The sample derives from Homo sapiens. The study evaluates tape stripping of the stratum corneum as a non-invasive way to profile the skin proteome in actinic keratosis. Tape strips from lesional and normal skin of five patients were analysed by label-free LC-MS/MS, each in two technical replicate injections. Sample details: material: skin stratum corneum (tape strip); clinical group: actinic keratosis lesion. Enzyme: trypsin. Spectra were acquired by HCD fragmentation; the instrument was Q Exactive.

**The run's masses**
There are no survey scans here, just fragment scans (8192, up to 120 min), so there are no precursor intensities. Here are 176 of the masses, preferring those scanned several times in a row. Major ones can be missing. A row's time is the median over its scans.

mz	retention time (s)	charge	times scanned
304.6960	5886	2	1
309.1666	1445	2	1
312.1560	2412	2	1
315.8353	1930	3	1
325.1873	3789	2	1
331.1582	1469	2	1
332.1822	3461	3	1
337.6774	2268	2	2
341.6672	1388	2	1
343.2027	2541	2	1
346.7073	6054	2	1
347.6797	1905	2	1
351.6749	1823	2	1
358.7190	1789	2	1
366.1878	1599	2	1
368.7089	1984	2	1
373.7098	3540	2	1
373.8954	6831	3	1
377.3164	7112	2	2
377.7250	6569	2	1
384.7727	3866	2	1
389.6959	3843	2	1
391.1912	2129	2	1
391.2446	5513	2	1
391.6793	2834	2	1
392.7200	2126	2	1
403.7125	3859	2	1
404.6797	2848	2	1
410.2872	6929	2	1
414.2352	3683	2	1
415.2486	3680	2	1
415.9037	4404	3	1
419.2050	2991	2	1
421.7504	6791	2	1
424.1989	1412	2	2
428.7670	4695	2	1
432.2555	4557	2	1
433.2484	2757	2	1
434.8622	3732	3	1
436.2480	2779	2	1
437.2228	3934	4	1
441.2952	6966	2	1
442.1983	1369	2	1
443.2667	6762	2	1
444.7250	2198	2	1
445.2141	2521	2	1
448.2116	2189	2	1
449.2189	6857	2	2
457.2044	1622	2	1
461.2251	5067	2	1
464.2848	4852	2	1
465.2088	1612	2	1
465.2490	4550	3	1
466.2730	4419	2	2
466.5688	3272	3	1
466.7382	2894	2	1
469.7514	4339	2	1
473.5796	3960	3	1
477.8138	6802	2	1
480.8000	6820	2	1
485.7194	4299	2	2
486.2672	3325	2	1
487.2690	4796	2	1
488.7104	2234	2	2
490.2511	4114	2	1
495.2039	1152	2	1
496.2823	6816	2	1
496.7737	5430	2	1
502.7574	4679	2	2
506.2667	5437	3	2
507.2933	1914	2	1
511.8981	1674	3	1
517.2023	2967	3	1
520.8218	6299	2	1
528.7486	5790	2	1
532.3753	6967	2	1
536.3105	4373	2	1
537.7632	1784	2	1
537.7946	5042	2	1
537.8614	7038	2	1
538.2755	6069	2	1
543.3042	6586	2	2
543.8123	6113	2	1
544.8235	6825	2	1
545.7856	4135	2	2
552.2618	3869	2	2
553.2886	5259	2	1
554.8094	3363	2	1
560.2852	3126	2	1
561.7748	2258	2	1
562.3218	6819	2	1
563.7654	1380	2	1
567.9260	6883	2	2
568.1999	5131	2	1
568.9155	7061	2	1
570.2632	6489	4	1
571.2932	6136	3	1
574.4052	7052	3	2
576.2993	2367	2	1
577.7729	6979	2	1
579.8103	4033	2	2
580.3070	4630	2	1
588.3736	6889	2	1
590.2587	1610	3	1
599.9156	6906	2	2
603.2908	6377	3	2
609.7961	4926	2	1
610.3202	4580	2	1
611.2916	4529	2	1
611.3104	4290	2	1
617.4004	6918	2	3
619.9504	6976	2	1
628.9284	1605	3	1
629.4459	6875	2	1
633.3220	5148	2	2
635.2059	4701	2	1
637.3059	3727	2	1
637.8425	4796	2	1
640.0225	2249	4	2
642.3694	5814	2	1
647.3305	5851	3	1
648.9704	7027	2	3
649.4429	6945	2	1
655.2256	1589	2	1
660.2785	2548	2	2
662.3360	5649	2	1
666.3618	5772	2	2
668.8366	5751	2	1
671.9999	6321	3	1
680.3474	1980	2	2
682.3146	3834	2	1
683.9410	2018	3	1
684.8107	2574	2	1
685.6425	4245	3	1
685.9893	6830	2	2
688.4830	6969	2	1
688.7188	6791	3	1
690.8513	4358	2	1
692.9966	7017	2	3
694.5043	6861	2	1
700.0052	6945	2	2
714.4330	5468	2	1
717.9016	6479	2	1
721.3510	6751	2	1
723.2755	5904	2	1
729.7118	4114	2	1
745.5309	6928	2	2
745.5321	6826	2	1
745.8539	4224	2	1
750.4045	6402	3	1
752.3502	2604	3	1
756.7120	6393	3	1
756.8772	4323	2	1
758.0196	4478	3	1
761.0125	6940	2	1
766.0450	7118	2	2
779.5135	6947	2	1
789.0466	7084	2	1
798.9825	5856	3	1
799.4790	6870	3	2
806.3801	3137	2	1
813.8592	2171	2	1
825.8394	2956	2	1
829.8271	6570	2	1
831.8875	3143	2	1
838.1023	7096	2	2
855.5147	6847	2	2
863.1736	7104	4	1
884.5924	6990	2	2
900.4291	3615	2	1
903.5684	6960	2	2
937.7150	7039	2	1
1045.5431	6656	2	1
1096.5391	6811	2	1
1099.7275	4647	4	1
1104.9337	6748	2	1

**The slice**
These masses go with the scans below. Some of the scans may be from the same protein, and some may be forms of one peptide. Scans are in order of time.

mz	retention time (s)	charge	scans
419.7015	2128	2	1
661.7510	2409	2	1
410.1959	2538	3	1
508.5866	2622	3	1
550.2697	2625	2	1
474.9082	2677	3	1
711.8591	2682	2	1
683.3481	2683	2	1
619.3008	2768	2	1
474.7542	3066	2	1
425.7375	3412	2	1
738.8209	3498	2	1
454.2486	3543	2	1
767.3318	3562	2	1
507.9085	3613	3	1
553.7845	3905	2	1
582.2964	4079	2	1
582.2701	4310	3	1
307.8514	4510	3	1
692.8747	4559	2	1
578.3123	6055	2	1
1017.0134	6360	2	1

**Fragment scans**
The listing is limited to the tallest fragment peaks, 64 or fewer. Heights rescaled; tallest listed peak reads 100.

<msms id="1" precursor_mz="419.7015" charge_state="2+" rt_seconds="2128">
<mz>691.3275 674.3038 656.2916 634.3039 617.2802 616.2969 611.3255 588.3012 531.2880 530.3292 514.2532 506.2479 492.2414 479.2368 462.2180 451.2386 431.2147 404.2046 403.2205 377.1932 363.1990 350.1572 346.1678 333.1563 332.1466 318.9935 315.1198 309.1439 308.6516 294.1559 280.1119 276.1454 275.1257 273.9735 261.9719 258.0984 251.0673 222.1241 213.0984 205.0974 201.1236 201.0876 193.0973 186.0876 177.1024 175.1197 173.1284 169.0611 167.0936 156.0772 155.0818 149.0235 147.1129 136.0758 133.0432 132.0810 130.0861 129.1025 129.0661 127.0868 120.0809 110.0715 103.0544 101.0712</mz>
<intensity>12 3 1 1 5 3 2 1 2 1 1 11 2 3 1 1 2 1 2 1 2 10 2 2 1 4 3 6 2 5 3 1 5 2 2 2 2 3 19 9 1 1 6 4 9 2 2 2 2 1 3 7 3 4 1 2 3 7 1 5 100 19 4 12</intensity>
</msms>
Assignment: FGQGVHHG
Estimated confidence: high, 98%
Protein: Suprabasin (SBSN, Q6UWP8)
Peaks accounted for:
imm Q 101.0712
imm H 110.0715
imm F 120.0809
a(2)+ 177.1024
int. GQ 186.0876
b(2)+ 205.0974
y(2)+ 213.0984
int. HH 275.1257
int. GVH 294.1559
y(6)-NH3++ 309.1439
y(3)-H2O+ 332.1466
b(3)+ 333.1563
y(7)++ 346.1678
y(3)+ 350.1572
y(4)-H2O+ 431.2147
y(5)+ 506.2479
y(6)-NH3+ 617.2802
y(6)+ 634.3039
y(7)-NH3+ 674.3038
y(7)+ 691.3275

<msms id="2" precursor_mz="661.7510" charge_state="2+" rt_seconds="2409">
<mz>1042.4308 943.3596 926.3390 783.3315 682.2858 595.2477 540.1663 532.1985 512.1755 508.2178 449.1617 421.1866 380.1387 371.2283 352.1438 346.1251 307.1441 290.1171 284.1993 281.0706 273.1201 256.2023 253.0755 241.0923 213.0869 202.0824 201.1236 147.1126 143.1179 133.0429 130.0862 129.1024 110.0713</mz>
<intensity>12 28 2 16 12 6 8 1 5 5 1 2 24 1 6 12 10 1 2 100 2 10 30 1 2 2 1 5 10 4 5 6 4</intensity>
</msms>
Assignment: C[+39.9949]HVC[+57.0215]TSSSNC[+57.0215]K
Estimated confidence: medium, 75%
Protein: Lymphocyte antigen 6D (LY6D, Q14210), if the peptide is right
Peaks accounted for:
imm H 110.0713
y(1)-H2O+ 129.1024
y(1)-NH3+ 130.0862
imm C(cam) 133.0429
y(1)+ 147.1126
int. SN 202.0824
a(2)+ 253.0755
b(2)+ 281.0706
y(2)-NH3+ 290.1171
y(2)+ 307.1441
a(3)+ 352.1438
b(3)+ 380.1387
y(3)+ 421.1866
y(4)+ 508.2178
a(4)+ 512.1755
b(4)+ 540.1663
y(5)+ 595.2477
y(6)+ 682.2858
y(7)+ 783.3315
y(8)-NH3+ 926.3390
y(8)+ 943.3596
y(9)+ 1042.4308

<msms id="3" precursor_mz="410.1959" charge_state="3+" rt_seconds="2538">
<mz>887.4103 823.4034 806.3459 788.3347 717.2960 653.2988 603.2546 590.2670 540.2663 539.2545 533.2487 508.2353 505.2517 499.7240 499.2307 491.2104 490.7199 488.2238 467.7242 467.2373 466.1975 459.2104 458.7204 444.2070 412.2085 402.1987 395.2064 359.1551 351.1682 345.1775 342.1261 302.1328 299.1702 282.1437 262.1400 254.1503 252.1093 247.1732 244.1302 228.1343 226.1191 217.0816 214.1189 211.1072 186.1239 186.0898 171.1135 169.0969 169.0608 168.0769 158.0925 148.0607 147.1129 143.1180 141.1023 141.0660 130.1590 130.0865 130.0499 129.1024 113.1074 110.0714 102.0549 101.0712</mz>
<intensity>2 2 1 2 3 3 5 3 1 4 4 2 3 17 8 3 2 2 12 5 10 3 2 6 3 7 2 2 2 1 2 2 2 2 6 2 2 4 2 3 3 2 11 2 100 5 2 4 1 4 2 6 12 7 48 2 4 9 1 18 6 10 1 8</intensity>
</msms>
Assignment: [+57.0215]-GVQGLNHGM[+15.9949]DK
Estimated confidence: medium, 70%
Protein: Suprabasin (SBSN, Q6UWP8), if the peptide is right
Peaks accounted for:
imm Q 101.0712
imm H 110.0714
y(1)-H2O+ 129.1024
y(1)-NH3+ 130.0865
int. GL-CO 143.1180
y(1)+ 147.1129
int. GL 171.1135
a(2)+ 186.1239
b(2)+ 214.1189
int. VQ 228.1343
y(2)-H2O+ 244.1302
int. NH 252.1093
y(2)+ 262.1400
int. QGL 299.1702
y(5)++ 302.1328
int. HGM[+15.9949] 342.1261
y(3)-CH4SO+ 345.1775
y(6)++ 359.1551
b(8)-NH3++ 402.1987
y(8)-CH4SO++ 412.2085
y(8)++ 444.2070
y(4)+ 466.1975
y(9)-H2O++ 499.2307
y(9)-NH3++ 499.7240
y(9)++ 508.2353
y(5)-CH4SO+ 539.2545
y(5)+ 603.2546
y(6)-CH4SO+ 653.2988
y(6)+ 717.2960
y(8)-CH4SO+ 823.4034
y(8)+ 887.4103

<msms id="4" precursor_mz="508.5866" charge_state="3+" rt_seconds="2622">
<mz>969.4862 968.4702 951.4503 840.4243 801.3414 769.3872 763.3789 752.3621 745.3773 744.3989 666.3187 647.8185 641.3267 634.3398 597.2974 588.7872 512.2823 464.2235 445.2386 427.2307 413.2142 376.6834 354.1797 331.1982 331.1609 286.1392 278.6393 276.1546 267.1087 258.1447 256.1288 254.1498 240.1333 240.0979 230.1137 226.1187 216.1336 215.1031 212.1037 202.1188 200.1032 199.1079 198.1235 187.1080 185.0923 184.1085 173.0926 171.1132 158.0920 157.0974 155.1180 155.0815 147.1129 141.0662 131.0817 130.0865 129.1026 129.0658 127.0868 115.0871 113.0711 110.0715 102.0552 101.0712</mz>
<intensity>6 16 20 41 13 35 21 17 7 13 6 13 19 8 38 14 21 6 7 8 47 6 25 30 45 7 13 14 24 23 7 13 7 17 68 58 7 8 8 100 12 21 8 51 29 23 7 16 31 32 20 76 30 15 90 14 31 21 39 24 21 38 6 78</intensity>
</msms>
Assignment: [+57.0215]-TATPQQAQEVHEK
Estimated confidence: medium, 70%
Protein: Triosephosphate isomerase (TPI1, P60174), if the peptide is right
Peaks accounted for:
imm Q 101.0712
imm E 102.0552
imm H 110.0715
y(1)-H2O+ 129.1026
y(1)-NH3+ 130.0865
a(1)+ 131.0817
y(1)+ 147.1129
int. AT-H2O 155.0815
int. TP-CO 171.1132
int. AT 173.0926
int. PQ-CO 198.1235
int. TP 199.1079
int. QA 200.1032
a(2)+ 202.1188
b(2)-H2O+ 212.1037
int. PQ 226.1187
b(2)+ 230.1137
y(2)-H2O+ 258.1447
int. HE 267.1087
y(2)+ 276.1546
b(3)+ 331.1609
int. PQQ 354.1797
y(6)-NH3++ 376.6834
y(3)+ 413.2142
y(4)+ 512.2823
y(10)-NH3++ 588.7872
y(10)++ 597.2974
y(5)+ 641.3267
y(11)++ 647.8185
b(6)-H2O+ 666.3187
y(6)-NH3+ 752.3621
y(6)+ 769.3872
y(7)+ 840.4243
y(8)-NH3+ 951.4503
y(8)+ 968.4702

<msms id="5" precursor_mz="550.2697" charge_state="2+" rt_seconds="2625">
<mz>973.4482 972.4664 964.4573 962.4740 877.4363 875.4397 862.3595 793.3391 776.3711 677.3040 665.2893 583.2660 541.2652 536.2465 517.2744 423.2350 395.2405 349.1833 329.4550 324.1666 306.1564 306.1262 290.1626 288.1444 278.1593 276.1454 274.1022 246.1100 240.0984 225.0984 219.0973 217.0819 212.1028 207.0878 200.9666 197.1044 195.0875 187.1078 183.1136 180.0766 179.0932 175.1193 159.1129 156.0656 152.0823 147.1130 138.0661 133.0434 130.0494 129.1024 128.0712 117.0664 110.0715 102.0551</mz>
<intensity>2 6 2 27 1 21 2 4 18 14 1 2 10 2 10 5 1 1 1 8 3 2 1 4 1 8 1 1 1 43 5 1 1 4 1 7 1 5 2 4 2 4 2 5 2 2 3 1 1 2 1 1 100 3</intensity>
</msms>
Assignment: HSVVC[+57.0215]PASSR
Estimated confidence: high, 99%
Protein: Lymphocyte antigen 6D (LY6D, Q14210)
Peaks accounted for:
imm H 110.0715
imm C(cam) 133.0434
int. SV-CO 159.1129
y(1)+ 175.1193
int. SV 187.1078
a(2)+ 197.1044
b(2)-H2O+ 207.0878
b(2)+ 225.0984
int. ASS 246.1100
b(3)-H2O+ 306.1564
b(3)+ 324.1666
y(3)+ 349.1833
a(4)+ 395.2405
b(4)+ 423.2350
y(5)+ 517.2744
p-H2O++ 541.2652
b(5)+ 583.2660
y(6)+ 677.3040
y(7)+ 776.3711
y(8)+ 875.4397
y(9)+ 962.4740

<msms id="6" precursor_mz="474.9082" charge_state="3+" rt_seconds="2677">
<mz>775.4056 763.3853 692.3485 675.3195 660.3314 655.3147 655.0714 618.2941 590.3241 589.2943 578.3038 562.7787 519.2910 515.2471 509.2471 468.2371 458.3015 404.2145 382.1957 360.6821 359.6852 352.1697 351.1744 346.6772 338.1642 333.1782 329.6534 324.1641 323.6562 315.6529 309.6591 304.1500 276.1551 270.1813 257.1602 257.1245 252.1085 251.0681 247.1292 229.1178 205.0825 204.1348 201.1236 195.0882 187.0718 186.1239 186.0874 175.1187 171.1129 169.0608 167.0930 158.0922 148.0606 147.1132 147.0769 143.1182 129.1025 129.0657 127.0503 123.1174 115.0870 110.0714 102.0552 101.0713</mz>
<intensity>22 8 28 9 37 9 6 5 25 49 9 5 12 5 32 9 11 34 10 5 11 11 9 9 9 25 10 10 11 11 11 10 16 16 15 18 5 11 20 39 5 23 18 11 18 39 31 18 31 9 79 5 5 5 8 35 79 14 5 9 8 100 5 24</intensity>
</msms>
Assignment: LGHGVNNAAGQAGKE
Estimated confidence: high, 99%
Protein: a variant or close relative of Suprabasin (SBSN, Q6UWP8)
Peaks accounted for:
imm Q 101.0713
imm E 102.0552
imm H 110.0714
int. AG 129.0657
a(2)+ 143.1182
y(1)+ 148.0606
int. NA-CO 158.0922
y(3)++ 167.0930
b(2)+ 171.1129
int. NA 186.0874
int. GK 186.1239
int. GH 195.0882
int. GHG 252.1085
int. NAA 257.1245
int. AGK 257.1602
y(2)+ 276.1551
y(3)+ 333.1782
b(7)-NH3++ 338.1642
b(7)++ 346.6772
b(8)++ 382.1957
y(4)+ 404.2145
y(5)-NH3+ 515.2471
b(6)+ 578.3038
y(6)+ 589.2943
y(13)-NH3++ 618.2941
y(14)++ 655.3147
y(7)+ 660.3314
b(7)-NH3+ 675.3195
b(7)+ 692.3485
b(8)+ 763.3853

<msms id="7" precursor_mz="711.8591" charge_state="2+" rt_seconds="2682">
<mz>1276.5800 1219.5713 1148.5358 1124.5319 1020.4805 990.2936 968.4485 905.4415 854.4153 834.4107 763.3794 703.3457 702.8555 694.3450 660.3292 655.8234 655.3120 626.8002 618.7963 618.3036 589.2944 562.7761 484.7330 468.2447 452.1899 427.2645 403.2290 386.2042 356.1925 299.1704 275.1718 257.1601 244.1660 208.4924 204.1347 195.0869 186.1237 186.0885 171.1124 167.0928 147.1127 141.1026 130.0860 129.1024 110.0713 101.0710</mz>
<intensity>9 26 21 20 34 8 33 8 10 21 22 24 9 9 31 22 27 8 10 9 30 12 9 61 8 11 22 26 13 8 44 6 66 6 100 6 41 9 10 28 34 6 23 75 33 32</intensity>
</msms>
Assignment: LGQGVNH[+57.0215]AADQAGK
Estimated confidence: fairly high, 90%
Protein: Suprabasin (SBSN, Q6UWP8)
Peaks accounted for:
imm Q 101.0710
imm H 110.0713
y(1)-H2O+ 129.1024
y(1)-NH3+ 130.0860
y(1)+ 147.1127
b(2)+ 171.1124
int. GQ 186.0885
y(2)-H2O+ 186.1237
y(2)+ 204.1347
y(3)-H2O+ 257.1601
y(3)+ 275.1718
b(3)+ 299.1704
b(4)+ 356.1925
y(4)-NH3+ 386.2042
y(4)+ 403.2290
int. H[+57.0215]AAD 452.1899
y(9)++ 484.7330
y(11)++ 562.7761
y(6)+ 589.2944
y(12)-NH3++ 618.3036
y(12)++ 626.8002
y(13)++ 655.3120
y(7)+ 660.3292
p-H2O++ 702.8555
p-NH3++ 703.3457
b(7)+ 763.3794
b(8)+ 834.4107
y(8)+ 854.4153
b(9)+ 905.4415
y(9)+ 968.4485
b(10)+ 1020.4805
y(11)+ 1124.5319
b(11)+ 1148.5358
b(12)+ 1219.5713
b(13)+ 1276.5800

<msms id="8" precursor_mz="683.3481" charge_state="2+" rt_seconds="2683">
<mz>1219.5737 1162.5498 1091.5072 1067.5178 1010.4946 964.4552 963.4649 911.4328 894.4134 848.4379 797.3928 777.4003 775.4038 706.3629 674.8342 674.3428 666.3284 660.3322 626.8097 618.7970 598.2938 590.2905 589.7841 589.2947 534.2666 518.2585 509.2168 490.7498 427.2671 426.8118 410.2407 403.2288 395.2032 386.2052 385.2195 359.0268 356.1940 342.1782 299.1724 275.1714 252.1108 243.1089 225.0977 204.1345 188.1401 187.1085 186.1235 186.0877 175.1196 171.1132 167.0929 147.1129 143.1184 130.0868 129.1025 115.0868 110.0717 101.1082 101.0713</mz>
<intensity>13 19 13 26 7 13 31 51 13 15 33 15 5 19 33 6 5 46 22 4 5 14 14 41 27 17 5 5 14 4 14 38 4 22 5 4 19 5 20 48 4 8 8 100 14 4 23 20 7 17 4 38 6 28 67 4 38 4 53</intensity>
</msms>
Compared with scan 7, this peptide measures about 57.02 Da lighter. The peaks in common include that scan's b(3)+, b(4)+, y(1)+, y(2)+, y(3)+, y(4)+, y(6)+ and y(7)+. Shifted by that mass: that scan's b(7)+ to 706.3629, b(8)+ to 777.4003, b(9)+ to 848.4379, b(10)+ to 963.4649, b(12)+ to 1162.5498.
Assignment: LGQGVNHAADQAGK
Estimated confidence: high, 99%
Protein: Suprabasin (SBSN, Q6UWP8)
Peaks accounted for:
imm Q 101.0713
imm K 101.1082
imm H 110.0717
y(1)-H2O+ 129.1025
y(1)-NH3+ 130.0868
a(2)+ 143.1184
y(1)+ 147.1129
b(2)+ 171.1132
int. GQ 186.0877
y(2)-H2O+ 186.1235
y(2)-NH3+ 187.1085
y(2)+ 204.1345
int. GQG 243.1089
int. NH 252.1108
y(3)+ 275.1714
b(3)+ 299.1724
int. GQGV 342.1782
b(4)+ 356.1940
y(4)-H2O+ 385.2195
y(4)-NH3+ 386.2052
y(4)+ 403.2288
y(5)+ 518.2585
y(11)++ 534.2666
y(6)+ 589.2947
y(12)-NH3++ 589.7841
y(12)-NH3++ 13C 590.2905
y(12)++ 598.2938
y(13)++ 626.8097
y(7)+ 660.3322
p-H2O++ 674.3428
p-NH3++ 674.8342
b(7)+ 706.3629
b(8)+ 777.4003
y(8)+ 797.3928
b(9)+ 848.4379
y(9)-NH3+ 894.4134
y(9)+ 911.4328
b(10)+ 963.4649
y(10)+ 1010.4946
y(11)+ 1067.5178
b(12)+ 1162.5498
b(13)+ 1219.5737

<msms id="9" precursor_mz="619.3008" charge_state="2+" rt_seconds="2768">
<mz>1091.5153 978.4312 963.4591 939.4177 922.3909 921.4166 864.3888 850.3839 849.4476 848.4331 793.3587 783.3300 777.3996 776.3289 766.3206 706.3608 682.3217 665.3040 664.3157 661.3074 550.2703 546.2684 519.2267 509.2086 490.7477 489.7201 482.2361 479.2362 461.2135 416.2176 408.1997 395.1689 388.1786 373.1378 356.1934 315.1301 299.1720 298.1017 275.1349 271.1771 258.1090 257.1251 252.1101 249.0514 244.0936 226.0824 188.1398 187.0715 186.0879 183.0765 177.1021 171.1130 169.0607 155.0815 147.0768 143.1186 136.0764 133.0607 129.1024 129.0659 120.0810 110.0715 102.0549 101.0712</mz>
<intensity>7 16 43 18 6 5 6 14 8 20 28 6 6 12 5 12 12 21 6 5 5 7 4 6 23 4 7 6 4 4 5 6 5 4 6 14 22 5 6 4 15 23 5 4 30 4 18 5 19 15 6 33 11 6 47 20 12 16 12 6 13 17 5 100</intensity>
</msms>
Relative to scan 8, this peptide measures about 128.09 Da lighter. The peaks in common include scan 8's b(2)+, b(3)+, b(4)+, b(7)+, b(8)+, b(9)+ and b(10)+. Moved by the same mass: scan 8's y(3)+ to 147.0768 (y(2)+ here), y(4)+ to 275.1349 (y(3)+ here), y(9)+ to 783.3300 (y(8)+ here), y(11)+ to 939.4177 (y(10)+ here).
Assignment: LGQGVNHAADQAG
Estimated confidence: high, 99%
Protein: Suprabasin (SBSN, Q6UWP8)
Peaks accounted for:
imm Q 101.0712
imm H 110.0715
y(2)-H2O+ 129.0659
a(2)+ 143.1186
y(2)+ 147.0768
b(2)+ 171.1130
y(3)-H2O+ 257.1251
y(3)-NH3+ 258.1090
a(3)+ 271.1771
y(3)+ 275.1349
b(3)+ 299.1720
int. ADQ 315.1301
b(4)+ 356.1934
y(4)-NH3+ 373.1378
int. HAAD 395.1689
int. GVNH 408.1997
y(10)-H2O++ 461.2135
b(10)++ 482.2361
b(11)++ 546.2684
b(7)+ 706.3608
y(8)-NH3+ 766.3206
b(8)+ 777.3996
y(8)+ 783.3300
b(9)+ 848.4331
y(9)-H2O+ 864.3888
y(10)-H2O+ 921.4166
y(10)-NH3+ 922.3909
y(10)+ 939.4177
b(10)+ 963.4591
b(11)+ 1091.5153

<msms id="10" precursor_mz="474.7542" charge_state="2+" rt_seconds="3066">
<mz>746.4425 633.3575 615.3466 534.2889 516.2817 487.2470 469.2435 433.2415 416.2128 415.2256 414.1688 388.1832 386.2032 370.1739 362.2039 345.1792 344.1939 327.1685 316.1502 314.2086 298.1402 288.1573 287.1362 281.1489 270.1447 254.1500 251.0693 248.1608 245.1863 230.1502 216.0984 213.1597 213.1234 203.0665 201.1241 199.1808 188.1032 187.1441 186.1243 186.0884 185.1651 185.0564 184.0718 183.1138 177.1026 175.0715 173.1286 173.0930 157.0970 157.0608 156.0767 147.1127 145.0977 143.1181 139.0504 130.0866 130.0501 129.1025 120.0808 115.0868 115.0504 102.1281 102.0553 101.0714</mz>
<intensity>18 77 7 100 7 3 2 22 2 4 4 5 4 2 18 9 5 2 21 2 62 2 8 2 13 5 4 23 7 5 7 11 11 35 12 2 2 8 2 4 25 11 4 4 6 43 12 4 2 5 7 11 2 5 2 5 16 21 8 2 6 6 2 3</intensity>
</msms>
Assignment: DSLVTANTK
Estimated confidence: high, 99%
Protein: Serpin B12 (SERPINB12, Q96P63)
Peaks accounted for:
y(1)-H2O+ 129.1025
y(1)-NH3+ 130.0866
int. TA-CO 145.0977
y(1)+ 147.1127
int. TA 173.0930
int. SL-CO 173.1286
a(2)+ 175.0715
int. SL-H2O 183.1138
b(2)-H2O+ 185.0564
int. LV-CO 185.1651
int. AN 186.0884
int. NT-CO 188.1032
int. SL 201.1241
b(2)+ 203.0665
int. LV 213.1597
int. NT 216.0984
y(2)-H2O+ 230.1502
y(2)+ 248.1608
int. TAN 287.1362
a(3)+ 288.1573
b(3)-H2O+ 298.1402
int. LVT 314.2086
b(3)+ 316.1502
y(3)-H2O+ 344.1939
y(3)-NH3+ 345.1792
y(3)+ 362.2039
int. VTAN 386.2032
int. TANT 388.1832
y(4)-NH3+ 416.2128
y(4)+ 433.2415
y(5)-H2O+ 516.2817
y(5)+ 534.2889
y(6)-H2O+ 615.3466
y(6)+ 633.3575
y(7)+ 746.4425

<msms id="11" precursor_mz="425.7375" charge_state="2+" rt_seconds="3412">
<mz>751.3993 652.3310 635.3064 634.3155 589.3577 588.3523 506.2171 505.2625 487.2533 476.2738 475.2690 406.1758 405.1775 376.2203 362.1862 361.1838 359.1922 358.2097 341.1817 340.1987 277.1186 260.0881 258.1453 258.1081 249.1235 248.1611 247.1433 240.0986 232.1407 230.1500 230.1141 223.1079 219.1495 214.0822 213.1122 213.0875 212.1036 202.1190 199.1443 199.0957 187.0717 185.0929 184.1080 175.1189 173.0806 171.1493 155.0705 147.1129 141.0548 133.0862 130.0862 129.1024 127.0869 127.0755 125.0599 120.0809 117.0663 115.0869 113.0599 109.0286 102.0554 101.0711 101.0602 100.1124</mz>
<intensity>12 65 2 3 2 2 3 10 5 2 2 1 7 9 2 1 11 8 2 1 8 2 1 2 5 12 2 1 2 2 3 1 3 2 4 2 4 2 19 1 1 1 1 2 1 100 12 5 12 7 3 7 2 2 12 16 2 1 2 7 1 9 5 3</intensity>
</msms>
Assignment: VVFEQTK
Estimated confidence: high, 99%
Protein: Triosephosphate isomerase (TPI1, P60174)
Peaks accounted for:
imm Q 101.0711
imm E 102.0554
imm F 120.0809
y(1)-H2O+ 129.1024
y(1)-NH3+ 130.0862
y(1)+ 147.1129
a(2)+ 171.1493
b(2)+ 199.1443
int. QT-CO 202.1190
int. QT-H2O 212.1036
int. VF-CO 219.1495
int. QT 230.1141
y(2)-H2O+ 230.1500
int. EQ-H2O 240.0986
int. VF 247.1433
y(2)+ 248.1611
int. FE-CO 249.1235
int. EQ 258.1081
int. FE 277.1186
y(3)-H2O+ 358.2097
y(3)-NH3+ 359.1922
y(3)+ 376.2203
int. FEQ 405.1775
y(4)-H2O+ 487.2533
y(4)+ 505.2625
y(5)-H2O+ 634.3155
y(5)-NH3+ 635.3064
y(5)+ 652.3310
y(6)+ 751.3993

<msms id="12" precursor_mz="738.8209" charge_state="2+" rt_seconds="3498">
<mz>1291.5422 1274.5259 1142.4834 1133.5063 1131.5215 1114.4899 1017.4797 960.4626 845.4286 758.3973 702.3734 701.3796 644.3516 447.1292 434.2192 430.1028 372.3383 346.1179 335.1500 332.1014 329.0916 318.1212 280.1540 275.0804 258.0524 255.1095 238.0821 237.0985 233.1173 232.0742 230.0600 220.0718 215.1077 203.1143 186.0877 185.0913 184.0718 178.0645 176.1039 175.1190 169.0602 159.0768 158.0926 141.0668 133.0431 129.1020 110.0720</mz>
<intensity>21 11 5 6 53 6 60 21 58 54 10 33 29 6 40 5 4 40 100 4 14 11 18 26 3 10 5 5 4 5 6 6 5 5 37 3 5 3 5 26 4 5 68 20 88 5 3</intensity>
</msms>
Assignment: NAC[+57.0215]NGDSGGPLVC[+57.0215]R
Estimated confidence: high, 99%
Protein: Kallikrein-7 (KLK7, P49862)
Peaks accounted for:
imm C(cam) 133.0431
a(2)+ 158.0926
b(2)-NH3+ 169.0602
y(1)+ 175.1190
b(2)+ 186.0877
int. AC[+57.0215] 232.0742
int. C[+57.0215]N 275.0804
a(3)+ 318.1212
b(3)-NH3+ 329.0916
int. C[+57.0215]NG 332.1014
y(2)+ 335.1500
b(3)+ 346.1179
y(3)+ 434.2192
int. C[+57.0215]NGD 447.1292
y(5)+ 644.3516
y(6)+ 701.3796
y(7)+ 758.3973
y(8)+ 845.4286
y(9)+ 960.4626
y(10)+ 1017.4797
y(11)-NH3+ 1114.4899
y(11)+ 1131.5215
b(12)+ 1142.4834
y(12)-NH3+ 1274.5259
y(12)+ 1291.5422

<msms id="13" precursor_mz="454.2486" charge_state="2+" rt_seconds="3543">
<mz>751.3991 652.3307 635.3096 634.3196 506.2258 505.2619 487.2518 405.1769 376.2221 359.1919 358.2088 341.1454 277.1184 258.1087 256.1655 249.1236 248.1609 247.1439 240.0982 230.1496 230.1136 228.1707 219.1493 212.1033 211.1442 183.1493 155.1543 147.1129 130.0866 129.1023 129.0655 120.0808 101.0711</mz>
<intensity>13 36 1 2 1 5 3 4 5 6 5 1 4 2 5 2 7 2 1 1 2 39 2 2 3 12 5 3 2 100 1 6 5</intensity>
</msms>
Compared with scan 11, this peptide measures about 57.02 Da heavier. Recurring here: that scan's y(1)+, y(2)+, y(3)+, y(4)+, y(5)+ and y(6)+. Moved by the same mass: scan 11's b(2)+ to 256.1655.
Assignment: [+57.0215]-VVFEQTK
Estimated confidence: fairly high, 85%
Protein: Triosephosphate isomerase (TPI1, P60174)
Peaks accounted for:
imm Q 101.0711
imm F 120.0808
a(1)+ 129.1023
y(1)-NH3+ 130.0866
y(1)+ 147.1129
int. QT-H2O 212.1033
int. VF-CO 219.1493
a(2)+ 228.1707
int. QT 230.1136
y(2)-H2O+ 230.1496
int. EQ-H2O 240.0982
int. VF 247.1439
y(2)+ 248.1609
int. FE-CO 249.1236
b(2)+ 256.1655
int. EQ 258.1087
int. FE 277.1184
y(3)-H2O+ 358.2088
y(3)-NH3+ 359.1919
y(3)+ 376.2221
int. FEQ 405.1769
y(4)-H2O+ 487.2518
y(4)+ 505.2619
int. FEQT 506.2258
y(5)-H2O+ 634.3196
y(5)-NH3+ 635.3096
y(5)+ 652.3307
y(6)+ 751.3991

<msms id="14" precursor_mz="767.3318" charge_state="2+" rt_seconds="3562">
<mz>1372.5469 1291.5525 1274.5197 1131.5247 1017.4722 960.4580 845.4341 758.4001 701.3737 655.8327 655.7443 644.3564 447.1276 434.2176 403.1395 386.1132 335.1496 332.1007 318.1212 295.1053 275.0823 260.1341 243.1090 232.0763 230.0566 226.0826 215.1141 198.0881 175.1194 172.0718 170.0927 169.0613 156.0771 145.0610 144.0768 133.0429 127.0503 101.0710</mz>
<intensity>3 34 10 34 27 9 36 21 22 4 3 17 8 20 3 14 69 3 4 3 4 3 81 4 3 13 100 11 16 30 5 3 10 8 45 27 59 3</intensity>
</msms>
Relative to scan 12, the neutral mass is about 57.02 Da heavier. Shared peaks include that scan's y(5)+, y(6)+, y(7)+, y(8)+, y(9)+, y(10)+, y(11)+ and y(12)+. Moved by the same mass: scan 12's b(2)+ to 243.1090, b(3)+ to 403.1395.
Assignment: [+57.0215]-NAC[+57.0215]NGDSGGPLVC[+57.0215]R
Estimated confidence: medium, 75%
Protein: Kallikrein-7 (KLK7, P49862), if the peptide is right
Peaks accounted for:
int. SG-H2O 127.0503
imm C(cam) 133.0429
a(1)+ 144.0768
int. SG 145.0610
b(1)+ 172.0718
y(1)+ 175.1194
a(2)+ 215.1141
b(2)-NH3+ 226.0826
int. AC[+57.0215] 232.0763
b(2)+ 243.1090
int. C[+57.0215]N 275.0823
y(2)-NH3+ 318.1212
int. C[+57.0215]NG 332.1007
y(2)+ 335.1496
b(3)-NH3+ 386.1132
b(3)+ 403.1395
y(3)+ 434.2176
int. C[+57.0215]NGD 447.1276
y(5)+ 644.3564
y(6)+ 701.3737
y(7)+ 758.4001
y(8)+ 845.4341
y(9)+ 960.4580
y(10)+ 1017.4722
y(11)+ 1131.5247
y(12)-NH3+ 1274.5197
y(12)+ 1291.5525

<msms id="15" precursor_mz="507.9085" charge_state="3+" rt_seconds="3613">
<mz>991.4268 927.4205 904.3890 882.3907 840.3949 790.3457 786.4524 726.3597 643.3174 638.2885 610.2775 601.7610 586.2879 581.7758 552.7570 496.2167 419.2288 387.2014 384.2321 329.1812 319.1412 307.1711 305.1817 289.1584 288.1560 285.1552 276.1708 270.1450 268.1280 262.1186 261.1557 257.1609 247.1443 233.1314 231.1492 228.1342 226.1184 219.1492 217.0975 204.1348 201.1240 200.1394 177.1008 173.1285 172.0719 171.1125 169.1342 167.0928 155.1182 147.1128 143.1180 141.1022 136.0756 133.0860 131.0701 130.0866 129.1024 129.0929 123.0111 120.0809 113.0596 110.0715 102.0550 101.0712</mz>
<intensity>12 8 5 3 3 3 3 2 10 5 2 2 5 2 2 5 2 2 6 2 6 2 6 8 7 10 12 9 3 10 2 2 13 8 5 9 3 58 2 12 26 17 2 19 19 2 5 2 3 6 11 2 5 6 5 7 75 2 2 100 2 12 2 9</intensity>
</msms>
Assignment: VFNGLSNM[+15.9949]GSH[+57.0215]TGK
Estimated confidence: medium, 75%
Protein: Suprabasin (SBSN, Q6UWP8), if the peptide is right
Peaks accounted for:
imm H 110.0715
imm F 120.0809
y(1)-H2O+ 129.1024
y(1)-NH3+ 130.0866
int. GL-CO 143.1180
y(1)+ 147.1128
int. GL 171.1125
int. NG 172.0719
int. LS-CO 173.1285
int. LS 201.1240
y(2)+ 204.1348
a(2)+ 219.1492
b(2)+ 247.1443
int. FN 262.1186
int. NGL 285.1552
y(3)-NH3+ 288.1560
y(3)+ 305.1817
int. FNG 319.1412
y(9)++ 496.2167
y(10)++ 552.7570
y(5)+ 586.2879
y(12)++ 638.2885
y(6)+ 643.3174
y(7)+ 790.3457
y(8)-CH4SO+ 840.3949
y(8)+ 904.3890
y(9)+ 991.4268

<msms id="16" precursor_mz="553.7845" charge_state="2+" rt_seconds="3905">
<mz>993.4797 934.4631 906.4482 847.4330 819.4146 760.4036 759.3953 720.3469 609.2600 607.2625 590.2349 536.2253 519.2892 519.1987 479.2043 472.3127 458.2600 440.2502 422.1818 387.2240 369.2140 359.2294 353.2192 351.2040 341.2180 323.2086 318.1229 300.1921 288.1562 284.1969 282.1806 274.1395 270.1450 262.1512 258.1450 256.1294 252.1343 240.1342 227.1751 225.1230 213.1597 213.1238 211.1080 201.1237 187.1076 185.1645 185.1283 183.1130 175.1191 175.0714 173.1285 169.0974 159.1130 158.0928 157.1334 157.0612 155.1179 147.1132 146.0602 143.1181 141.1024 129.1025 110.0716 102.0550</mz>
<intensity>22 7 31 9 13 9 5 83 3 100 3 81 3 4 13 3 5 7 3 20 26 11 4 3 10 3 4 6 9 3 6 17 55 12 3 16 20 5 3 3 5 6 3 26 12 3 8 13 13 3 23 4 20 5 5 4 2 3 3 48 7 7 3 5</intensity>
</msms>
Assignment: ISSVLAGGSC[+57.0215]R
Estimated confidence: high, 99%
Protein: Keratin, type I cytoskeletal 14 (KRT14, P02533) (or a close relative)
Peaks accounted for:
int. SS-H2O 157.0612
int. LA-CO 157.1334
y(1)-NH3+ 158.0928
int. SV-CO 159.1130
int. SV-H2O 169.0974
a(2)+ 173.1285
int. SS 175.0714
y(1)+ 175.1191
b(2)-H2O+ 183.1130
int. LA 185.1283
int. VL-CO 185.1645
int. SV 187.1076
b(2)+ 201.1237
int. VL 213.1597
int. SSV-H2O 256.1294
b(3)-H2O+ 270.1450
int. SSV 274.1395
int. SVL-H2O 282.1806
int. VLA 284.1969
b(3)+ 288.1562
int. SVL 300.1921
y(2)-NH3+ 318.1229
int. VLAG 341.2180
a(4)+ 359.2294
b(4)-H2O+ 369.2140
b(4)+ 387.2240
y(3)+ 422.1818
y(4)+ 479.2043
y(5)-NH3+ 519.1987
y(5)+ 536.2253
y(6)-NH3+ 590.2349
y(6)+ 607.2625
y(7)+ 720.3469
y(8)+ 819.4146
y(9)+ 906.4482
y(10)+ 993.4797

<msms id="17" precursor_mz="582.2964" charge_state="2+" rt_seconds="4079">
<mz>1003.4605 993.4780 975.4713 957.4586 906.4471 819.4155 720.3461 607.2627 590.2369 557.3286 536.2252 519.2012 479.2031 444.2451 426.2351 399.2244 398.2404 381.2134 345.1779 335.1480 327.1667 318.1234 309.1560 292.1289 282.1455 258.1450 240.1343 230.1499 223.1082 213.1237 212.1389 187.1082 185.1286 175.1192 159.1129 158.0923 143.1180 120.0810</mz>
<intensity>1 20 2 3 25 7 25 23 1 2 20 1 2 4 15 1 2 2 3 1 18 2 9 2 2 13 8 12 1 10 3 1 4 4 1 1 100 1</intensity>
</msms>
Compared with scan 16, this peptide measures about 57.02 Da heavier. Recurring here: scan 16's y(1)+, y(4)+, y(5)+, y(6)+, y(7)+, y(8)+, y(9)+ and y(10)+. Shifted by that mass: that scan's b(2)+ to 258.1450, b(3)+ to 345.1779, b(4)+ to 444.2451.
Assignment: [+57.0215]-ISSVLAGGSC[+57.0215]R
Estimated confidence: fairly high, 85%
Protein: Keratin, type I cytoskeletal 14 (KRT14, P02533) (or a close relative)
Peaks accounted for:
a(1)+ 143.1180
y(1)-NH3+ 158.0923
int. SV-CO 159.1129
y(1)+ 175.1192
int. LA 185.1286
int. SV 187.1082
a(2)+ 230.1499
b(2)-H2O+ 240.1343
b(2)+ 258.1450
y(2)-NH3+ 318.1234
b(3)-H2O+ 327.1667
y(2)+ 335.1480
b(3)+ 345.1779
b(4)-H2O+ 426.2351
b(4)+ 444.2451
y(4)+ 479.2031
y(5)-NH3+ 519.2012
y(5)+ 536.2252
b(5)+ 557.3286
y(6)-NH3+ 590.2369
y(6)+ 607.2627
y(7)+ 720.3461
y(8)+ 819.4155
y(9)+ 906.4471
y(10)-H2O+ 975.4713
y(10)+ 993.4780

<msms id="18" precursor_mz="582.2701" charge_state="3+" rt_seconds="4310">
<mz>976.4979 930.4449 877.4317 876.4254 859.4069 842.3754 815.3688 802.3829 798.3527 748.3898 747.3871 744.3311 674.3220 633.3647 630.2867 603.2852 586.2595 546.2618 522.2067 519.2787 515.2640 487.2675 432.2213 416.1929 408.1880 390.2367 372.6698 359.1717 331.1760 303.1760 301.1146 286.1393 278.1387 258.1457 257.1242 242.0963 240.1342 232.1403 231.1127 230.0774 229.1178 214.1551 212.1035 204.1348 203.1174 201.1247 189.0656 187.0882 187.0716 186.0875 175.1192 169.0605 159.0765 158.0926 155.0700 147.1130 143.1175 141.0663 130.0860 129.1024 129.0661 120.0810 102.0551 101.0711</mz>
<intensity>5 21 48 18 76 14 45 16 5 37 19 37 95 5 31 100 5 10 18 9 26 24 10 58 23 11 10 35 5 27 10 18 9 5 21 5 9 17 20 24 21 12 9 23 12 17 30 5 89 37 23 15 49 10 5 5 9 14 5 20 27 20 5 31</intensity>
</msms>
Assignment: [+26.0157]-FGQGVDNAAGQAGNEAGR
Estimated confidence: fairly high, 85%
Protein: Suprabasin (SBSN, Q6UWP8)
Peaks accounted for:
imm Q 101.0711
imm E 102.0551
imm F 120.0810
int. AG 129.0661
y(1)-NH3+ 158.0926
y(1)+ 175.1192
int. GQ 186.0875
a(2)+ 203.1174
int. DN 230.0774
b(2)+ 231.1127
y(2)+ 232.1403
int. NAA 257.1242
int. DNA 301.1146
y(3)+ 303.1760
a(3)+ 331.1760
b(3)+ 359.1717
b(4)+ 416.1929
y(4)+ 432.2213
a(5)+ 487.2675
b(5)+ 515.2640
y(5)+ 546.2618
y(6)-NH3+ 586.2595
y(6)+ 603.2852
b(6)+ 630.2867
y(7)+ 674.3220
b(7)+ 744.3311
y(8)+ 802.3829
b(8)+ 815.3688
y(9)-NH3+ 842.3754
y(9)+ 859.4069
y(10)+ 930.4449

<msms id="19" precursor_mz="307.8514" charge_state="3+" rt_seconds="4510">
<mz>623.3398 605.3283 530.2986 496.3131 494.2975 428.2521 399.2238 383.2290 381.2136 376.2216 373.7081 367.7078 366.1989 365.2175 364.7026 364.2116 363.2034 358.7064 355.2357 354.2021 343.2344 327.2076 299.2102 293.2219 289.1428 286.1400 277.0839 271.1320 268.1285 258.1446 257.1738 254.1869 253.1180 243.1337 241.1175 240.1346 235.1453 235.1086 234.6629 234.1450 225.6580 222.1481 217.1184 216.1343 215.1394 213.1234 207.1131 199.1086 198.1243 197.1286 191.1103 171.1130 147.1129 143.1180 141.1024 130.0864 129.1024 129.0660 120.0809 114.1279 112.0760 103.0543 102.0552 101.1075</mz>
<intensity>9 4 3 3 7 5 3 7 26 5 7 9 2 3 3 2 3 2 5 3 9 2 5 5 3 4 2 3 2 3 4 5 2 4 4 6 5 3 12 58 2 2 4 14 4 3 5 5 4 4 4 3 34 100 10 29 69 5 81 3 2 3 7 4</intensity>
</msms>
Assignment: [+57.0215]-IKELFSK
Estimated confidence: fairly high, 90%
Protein: Serpin B12 (SERPINB12, Q96P63)
Peaks accounted for:
imm K 101.1075
imm E 102.0552
imm F 120.0809
y(1)-H2O+ 129.1024
y(1)-NH3+ 130.0864
b(2)-H2O++ 141.1024
a(1)+ 143.1180
y(1)+ 147.1129
b(1)+ 171.1130
y(3)++ 191.1103
int. FS-CO 207.1131
int. EL-CO 215.1394
y(2)-H2O+ 216.1343
y(2)-NH3+ 217.1184
y(2)+ 234.1450
int. FS 235.1086
int. KE-H2O 240.1346
int. EL 243.1337
int. KE 258.1446
b(2)+ 299.2102
y(3)-H2O+ 363.2034
y(6)-NH3++ 367.7078
y(6)++ 376.2216
y(3)+ 381.2136
b(3)+ 428.2521
y(4)+ 494.2975
y(5)-H2O+ 605.3283
y(5)+ 623.3398

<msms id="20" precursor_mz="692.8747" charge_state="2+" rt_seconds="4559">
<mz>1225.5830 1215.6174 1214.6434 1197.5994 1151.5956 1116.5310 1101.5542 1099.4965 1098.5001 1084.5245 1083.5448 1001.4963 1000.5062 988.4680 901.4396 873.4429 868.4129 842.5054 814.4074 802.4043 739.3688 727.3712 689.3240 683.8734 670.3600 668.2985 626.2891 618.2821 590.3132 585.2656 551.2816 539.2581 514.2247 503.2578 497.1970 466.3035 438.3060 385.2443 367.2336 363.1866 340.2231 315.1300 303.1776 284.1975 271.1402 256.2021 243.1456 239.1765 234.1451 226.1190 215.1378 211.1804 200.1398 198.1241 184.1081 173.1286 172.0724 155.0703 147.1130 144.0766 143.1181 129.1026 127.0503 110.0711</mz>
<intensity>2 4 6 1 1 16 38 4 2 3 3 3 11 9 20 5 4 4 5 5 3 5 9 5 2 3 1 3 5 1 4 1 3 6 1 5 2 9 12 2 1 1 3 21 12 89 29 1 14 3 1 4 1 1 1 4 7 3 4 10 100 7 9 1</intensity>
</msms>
Assignment: [+57.0215]-LLTVSSHNLESK
Estimated confidence: medium, 65%
Protein: Proactivator polypeptide-like 1 (PSAPL1, Q6NUJ1), if the peptide is right
Peaks accounted for:
imm H 110.0711
y(1)-H2O+ 129.1026
a(1)+ 143.1181
y(1)+ 147.1130
int. LT 215.1378
y(2)+ 234.1451
a(2)+ 256.2021
b(2)+ 284.1975
y(3)+ 363.1866
b(3)-H2O+ 367.2336
b(3)+ 385.2443
b(4)-H2O+ 466.3035
y(10)++ 551.2816
y(5)+ 590.3132
p-H2O++ 683.8734
y(6)+ 727.3712
y(7)+ 814.4074
y(8)+ 901.4396
y(9)+ 1000.5062
y(10)-H2O+ 1083.5448
y(10)-NH3+ 1084.5245
y(10)+ 1101.5542
b(10)+ 1151.5956
y(11)+ 1214.6434

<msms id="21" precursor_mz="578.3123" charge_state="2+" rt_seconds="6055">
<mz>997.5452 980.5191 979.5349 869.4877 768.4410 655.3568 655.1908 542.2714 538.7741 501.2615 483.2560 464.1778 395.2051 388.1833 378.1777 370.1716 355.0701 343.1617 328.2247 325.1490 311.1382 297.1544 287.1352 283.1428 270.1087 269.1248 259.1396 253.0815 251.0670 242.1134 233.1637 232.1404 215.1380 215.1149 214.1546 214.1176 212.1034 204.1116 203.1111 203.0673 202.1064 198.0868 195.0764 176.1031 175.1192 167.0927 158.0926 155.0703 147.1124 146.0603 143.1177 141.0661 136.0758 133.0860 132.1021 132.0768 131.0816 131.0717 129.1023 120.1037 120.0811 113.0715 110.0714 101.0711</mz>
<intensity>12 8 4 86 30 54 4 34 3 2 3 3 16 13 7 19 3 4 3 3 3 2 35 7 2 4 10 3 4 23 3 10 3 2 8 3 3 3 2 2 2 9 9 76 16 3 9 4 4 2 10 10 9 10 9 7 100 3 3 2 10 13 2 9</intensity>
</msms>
Assignment: [+57.0215]-TQTILFYGR
Estimated confidence: fairly high, 90%
Protein: Serpin B12 (SERPINB12, Q96P63)
Peaks accounted for:
imm Q 101.0711
imm F 120.0811
a(1)+ 131.0816
imm Y 136.0758
y(1)-NH3+ 158.0926
y(1)+ 175.1192
y(2)-NH3+ 215.1149
int. TI 215.1380
y(2)+ 232.1404
a(2)+ 259.1396
b(2)-H2O+ 269.1248
b(2)-NH3+ 270.1087
int. FY-CO 283.1428
b(2)+ 287.1352
int. FY 311.1382
int. TIL 328.2247
b(3)-H2O+ 370.1716
y(3)-NH3+ 378.1777
b(3)+ 388.1833
y(3)+ 395.2051
b(4)-H2O+ 483.2560
y(4)+ 542.2714
y(5)+ 655.3568
y(6)+ 768.4410
y(7)+ 869.4877
y(8)-H2O+ 979.5349
y(8)-NH3+ 980.5191
y(8)+ 997.5452

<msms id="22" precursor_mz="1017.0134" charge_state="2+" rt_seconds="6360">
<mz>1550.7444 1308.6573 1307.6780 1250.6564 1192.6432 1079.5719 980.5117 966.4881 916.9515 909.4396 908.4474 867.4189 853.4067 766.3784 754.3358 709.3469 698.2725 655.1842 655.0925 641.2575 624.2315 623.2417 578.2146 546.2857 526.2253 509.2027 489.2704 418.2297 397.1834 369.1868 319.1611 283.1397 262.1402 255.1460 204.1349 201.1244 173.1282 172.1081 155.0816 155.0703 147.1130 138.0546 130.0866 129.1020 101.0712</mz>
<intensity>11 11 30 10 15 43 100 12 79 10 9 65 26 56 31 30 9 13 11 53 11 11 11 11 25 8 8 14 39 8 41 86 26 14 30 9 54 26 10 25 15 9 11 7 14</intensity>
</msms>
Assignment: SLPGQNEDLVLTGYQVD[+57.0215]K
Estimated confidence: medium, 75%
Protein: Cystatin-A (CSTA, P01040), if the peptide is right
Peaks accounted for:
imm Q 101.0712
y(1)-H2O+ 129.1020
y(1)-NH3+ 130.0866
y(1)+ 147.1130
int. PG 155.0816
a(2)+ 173.1282
b(2)+ 201.1244
int. PGQ 283.1397
y(2)+ 319.1611
int. PGQN 397.1834
y(3)+ 418.2297
int. PGQNE 526.2253
y(4)+ 546.2857
y(5)+ 709.3469
y(6)+ 766.3784
y(7)+ 867.4189
y(16)-NH3++ 908.4474
y(16)++ 916.9515
y(8)+ 980.5117
y(9)+ 1079.5719
y(10)+ 1192.6432
y(11)+ 1307.6780
y(13)+ 1550.7444

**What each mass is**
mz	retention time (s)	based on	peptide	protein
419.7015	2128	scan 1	FGQGVHHG	SBSN
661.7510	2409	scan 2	C[+39.9949]HVC[+57.0215]TSSSNC[+57.0215]K (uncertain)	LY6D, if the peptide is right
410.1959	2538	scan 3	[+57.0215]-GVQGLNHGM[+15.9949]DK (uncertain)	SBSN, if the peptide is right
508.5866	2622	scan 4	[+57.0215]-TATPQQAQEVHEK (uncertain)	TPI1, if the peptide is right
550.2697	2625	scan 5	HSVVC[+57.0215]PASSR	LY6D
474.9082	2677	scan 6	LGHGVNNAAGQAGKE	a variant or close relative of SBSN
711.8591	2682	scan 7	LGQGVNH[+57.0215]AADQAGK	SBSN
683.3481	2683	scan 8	LGQGVNHAADQAGK	SBSN
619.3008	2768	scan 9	LGQGVNHAADQAG	SBSN
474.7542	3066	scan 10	DSLVTANTK	SERPINB12
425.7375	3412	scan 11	VVFEQTK	TPI1
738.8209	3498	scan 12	NAC[+57.0215]NGDSGGPLVC[+57.0215]R	KLK7
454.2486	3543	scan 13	[+57.0215]-VVFEQTK	TPI1
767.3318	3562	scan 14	[+57.0215]-NAC[+57.0215]NGDSGGPLVC[+57.0215]R (uncertain)	KLK7, if the peptide is right
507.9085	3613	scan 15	VFNGLSNM[+15.9949]GSH[+57.0215]TGK (uncertain)	SBSN, if the peptide is right
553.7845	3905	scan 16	ISSVLAGGSC[+57.0215]R	KRT14 (or a close relative)
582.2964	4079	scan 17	[+57.0215]-ISSVLAGGSC[+57.0215]R	KRT14 (or a close relative)
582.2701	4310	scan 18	[+26.0157]-FGQGVDNAAGQAGNEAGR	SBSN
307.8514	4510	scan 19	[+57.0215]-IKELFSK	SERPINB12
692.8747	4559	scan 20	[+57.0215]-LLTVSSHNLESK (uncertain)	PSAPL1, if the peptide is right
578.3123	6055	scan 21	[+57.0215]-TQTILFYGR	SERPINB12
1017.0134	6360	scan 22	SLPGQNEDLVLTGYQVD[+57.0215]K (uncertain)	CSTA, if the peptide is right

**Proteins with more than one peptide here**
- Scans 1, 6, 7, 8, 9 and 18: 5 peptides of Suprabasin (SBSN, Q6UWP8) or of its close relatives. Scans 3 and 15 may belong here too.
- Scans 10, 19 and 21: 3 peptides of Serpin B12 (SERPINB12, Q96P63). These scans cover residues 2-10, 170-176 and 393-401 of its 405 residues.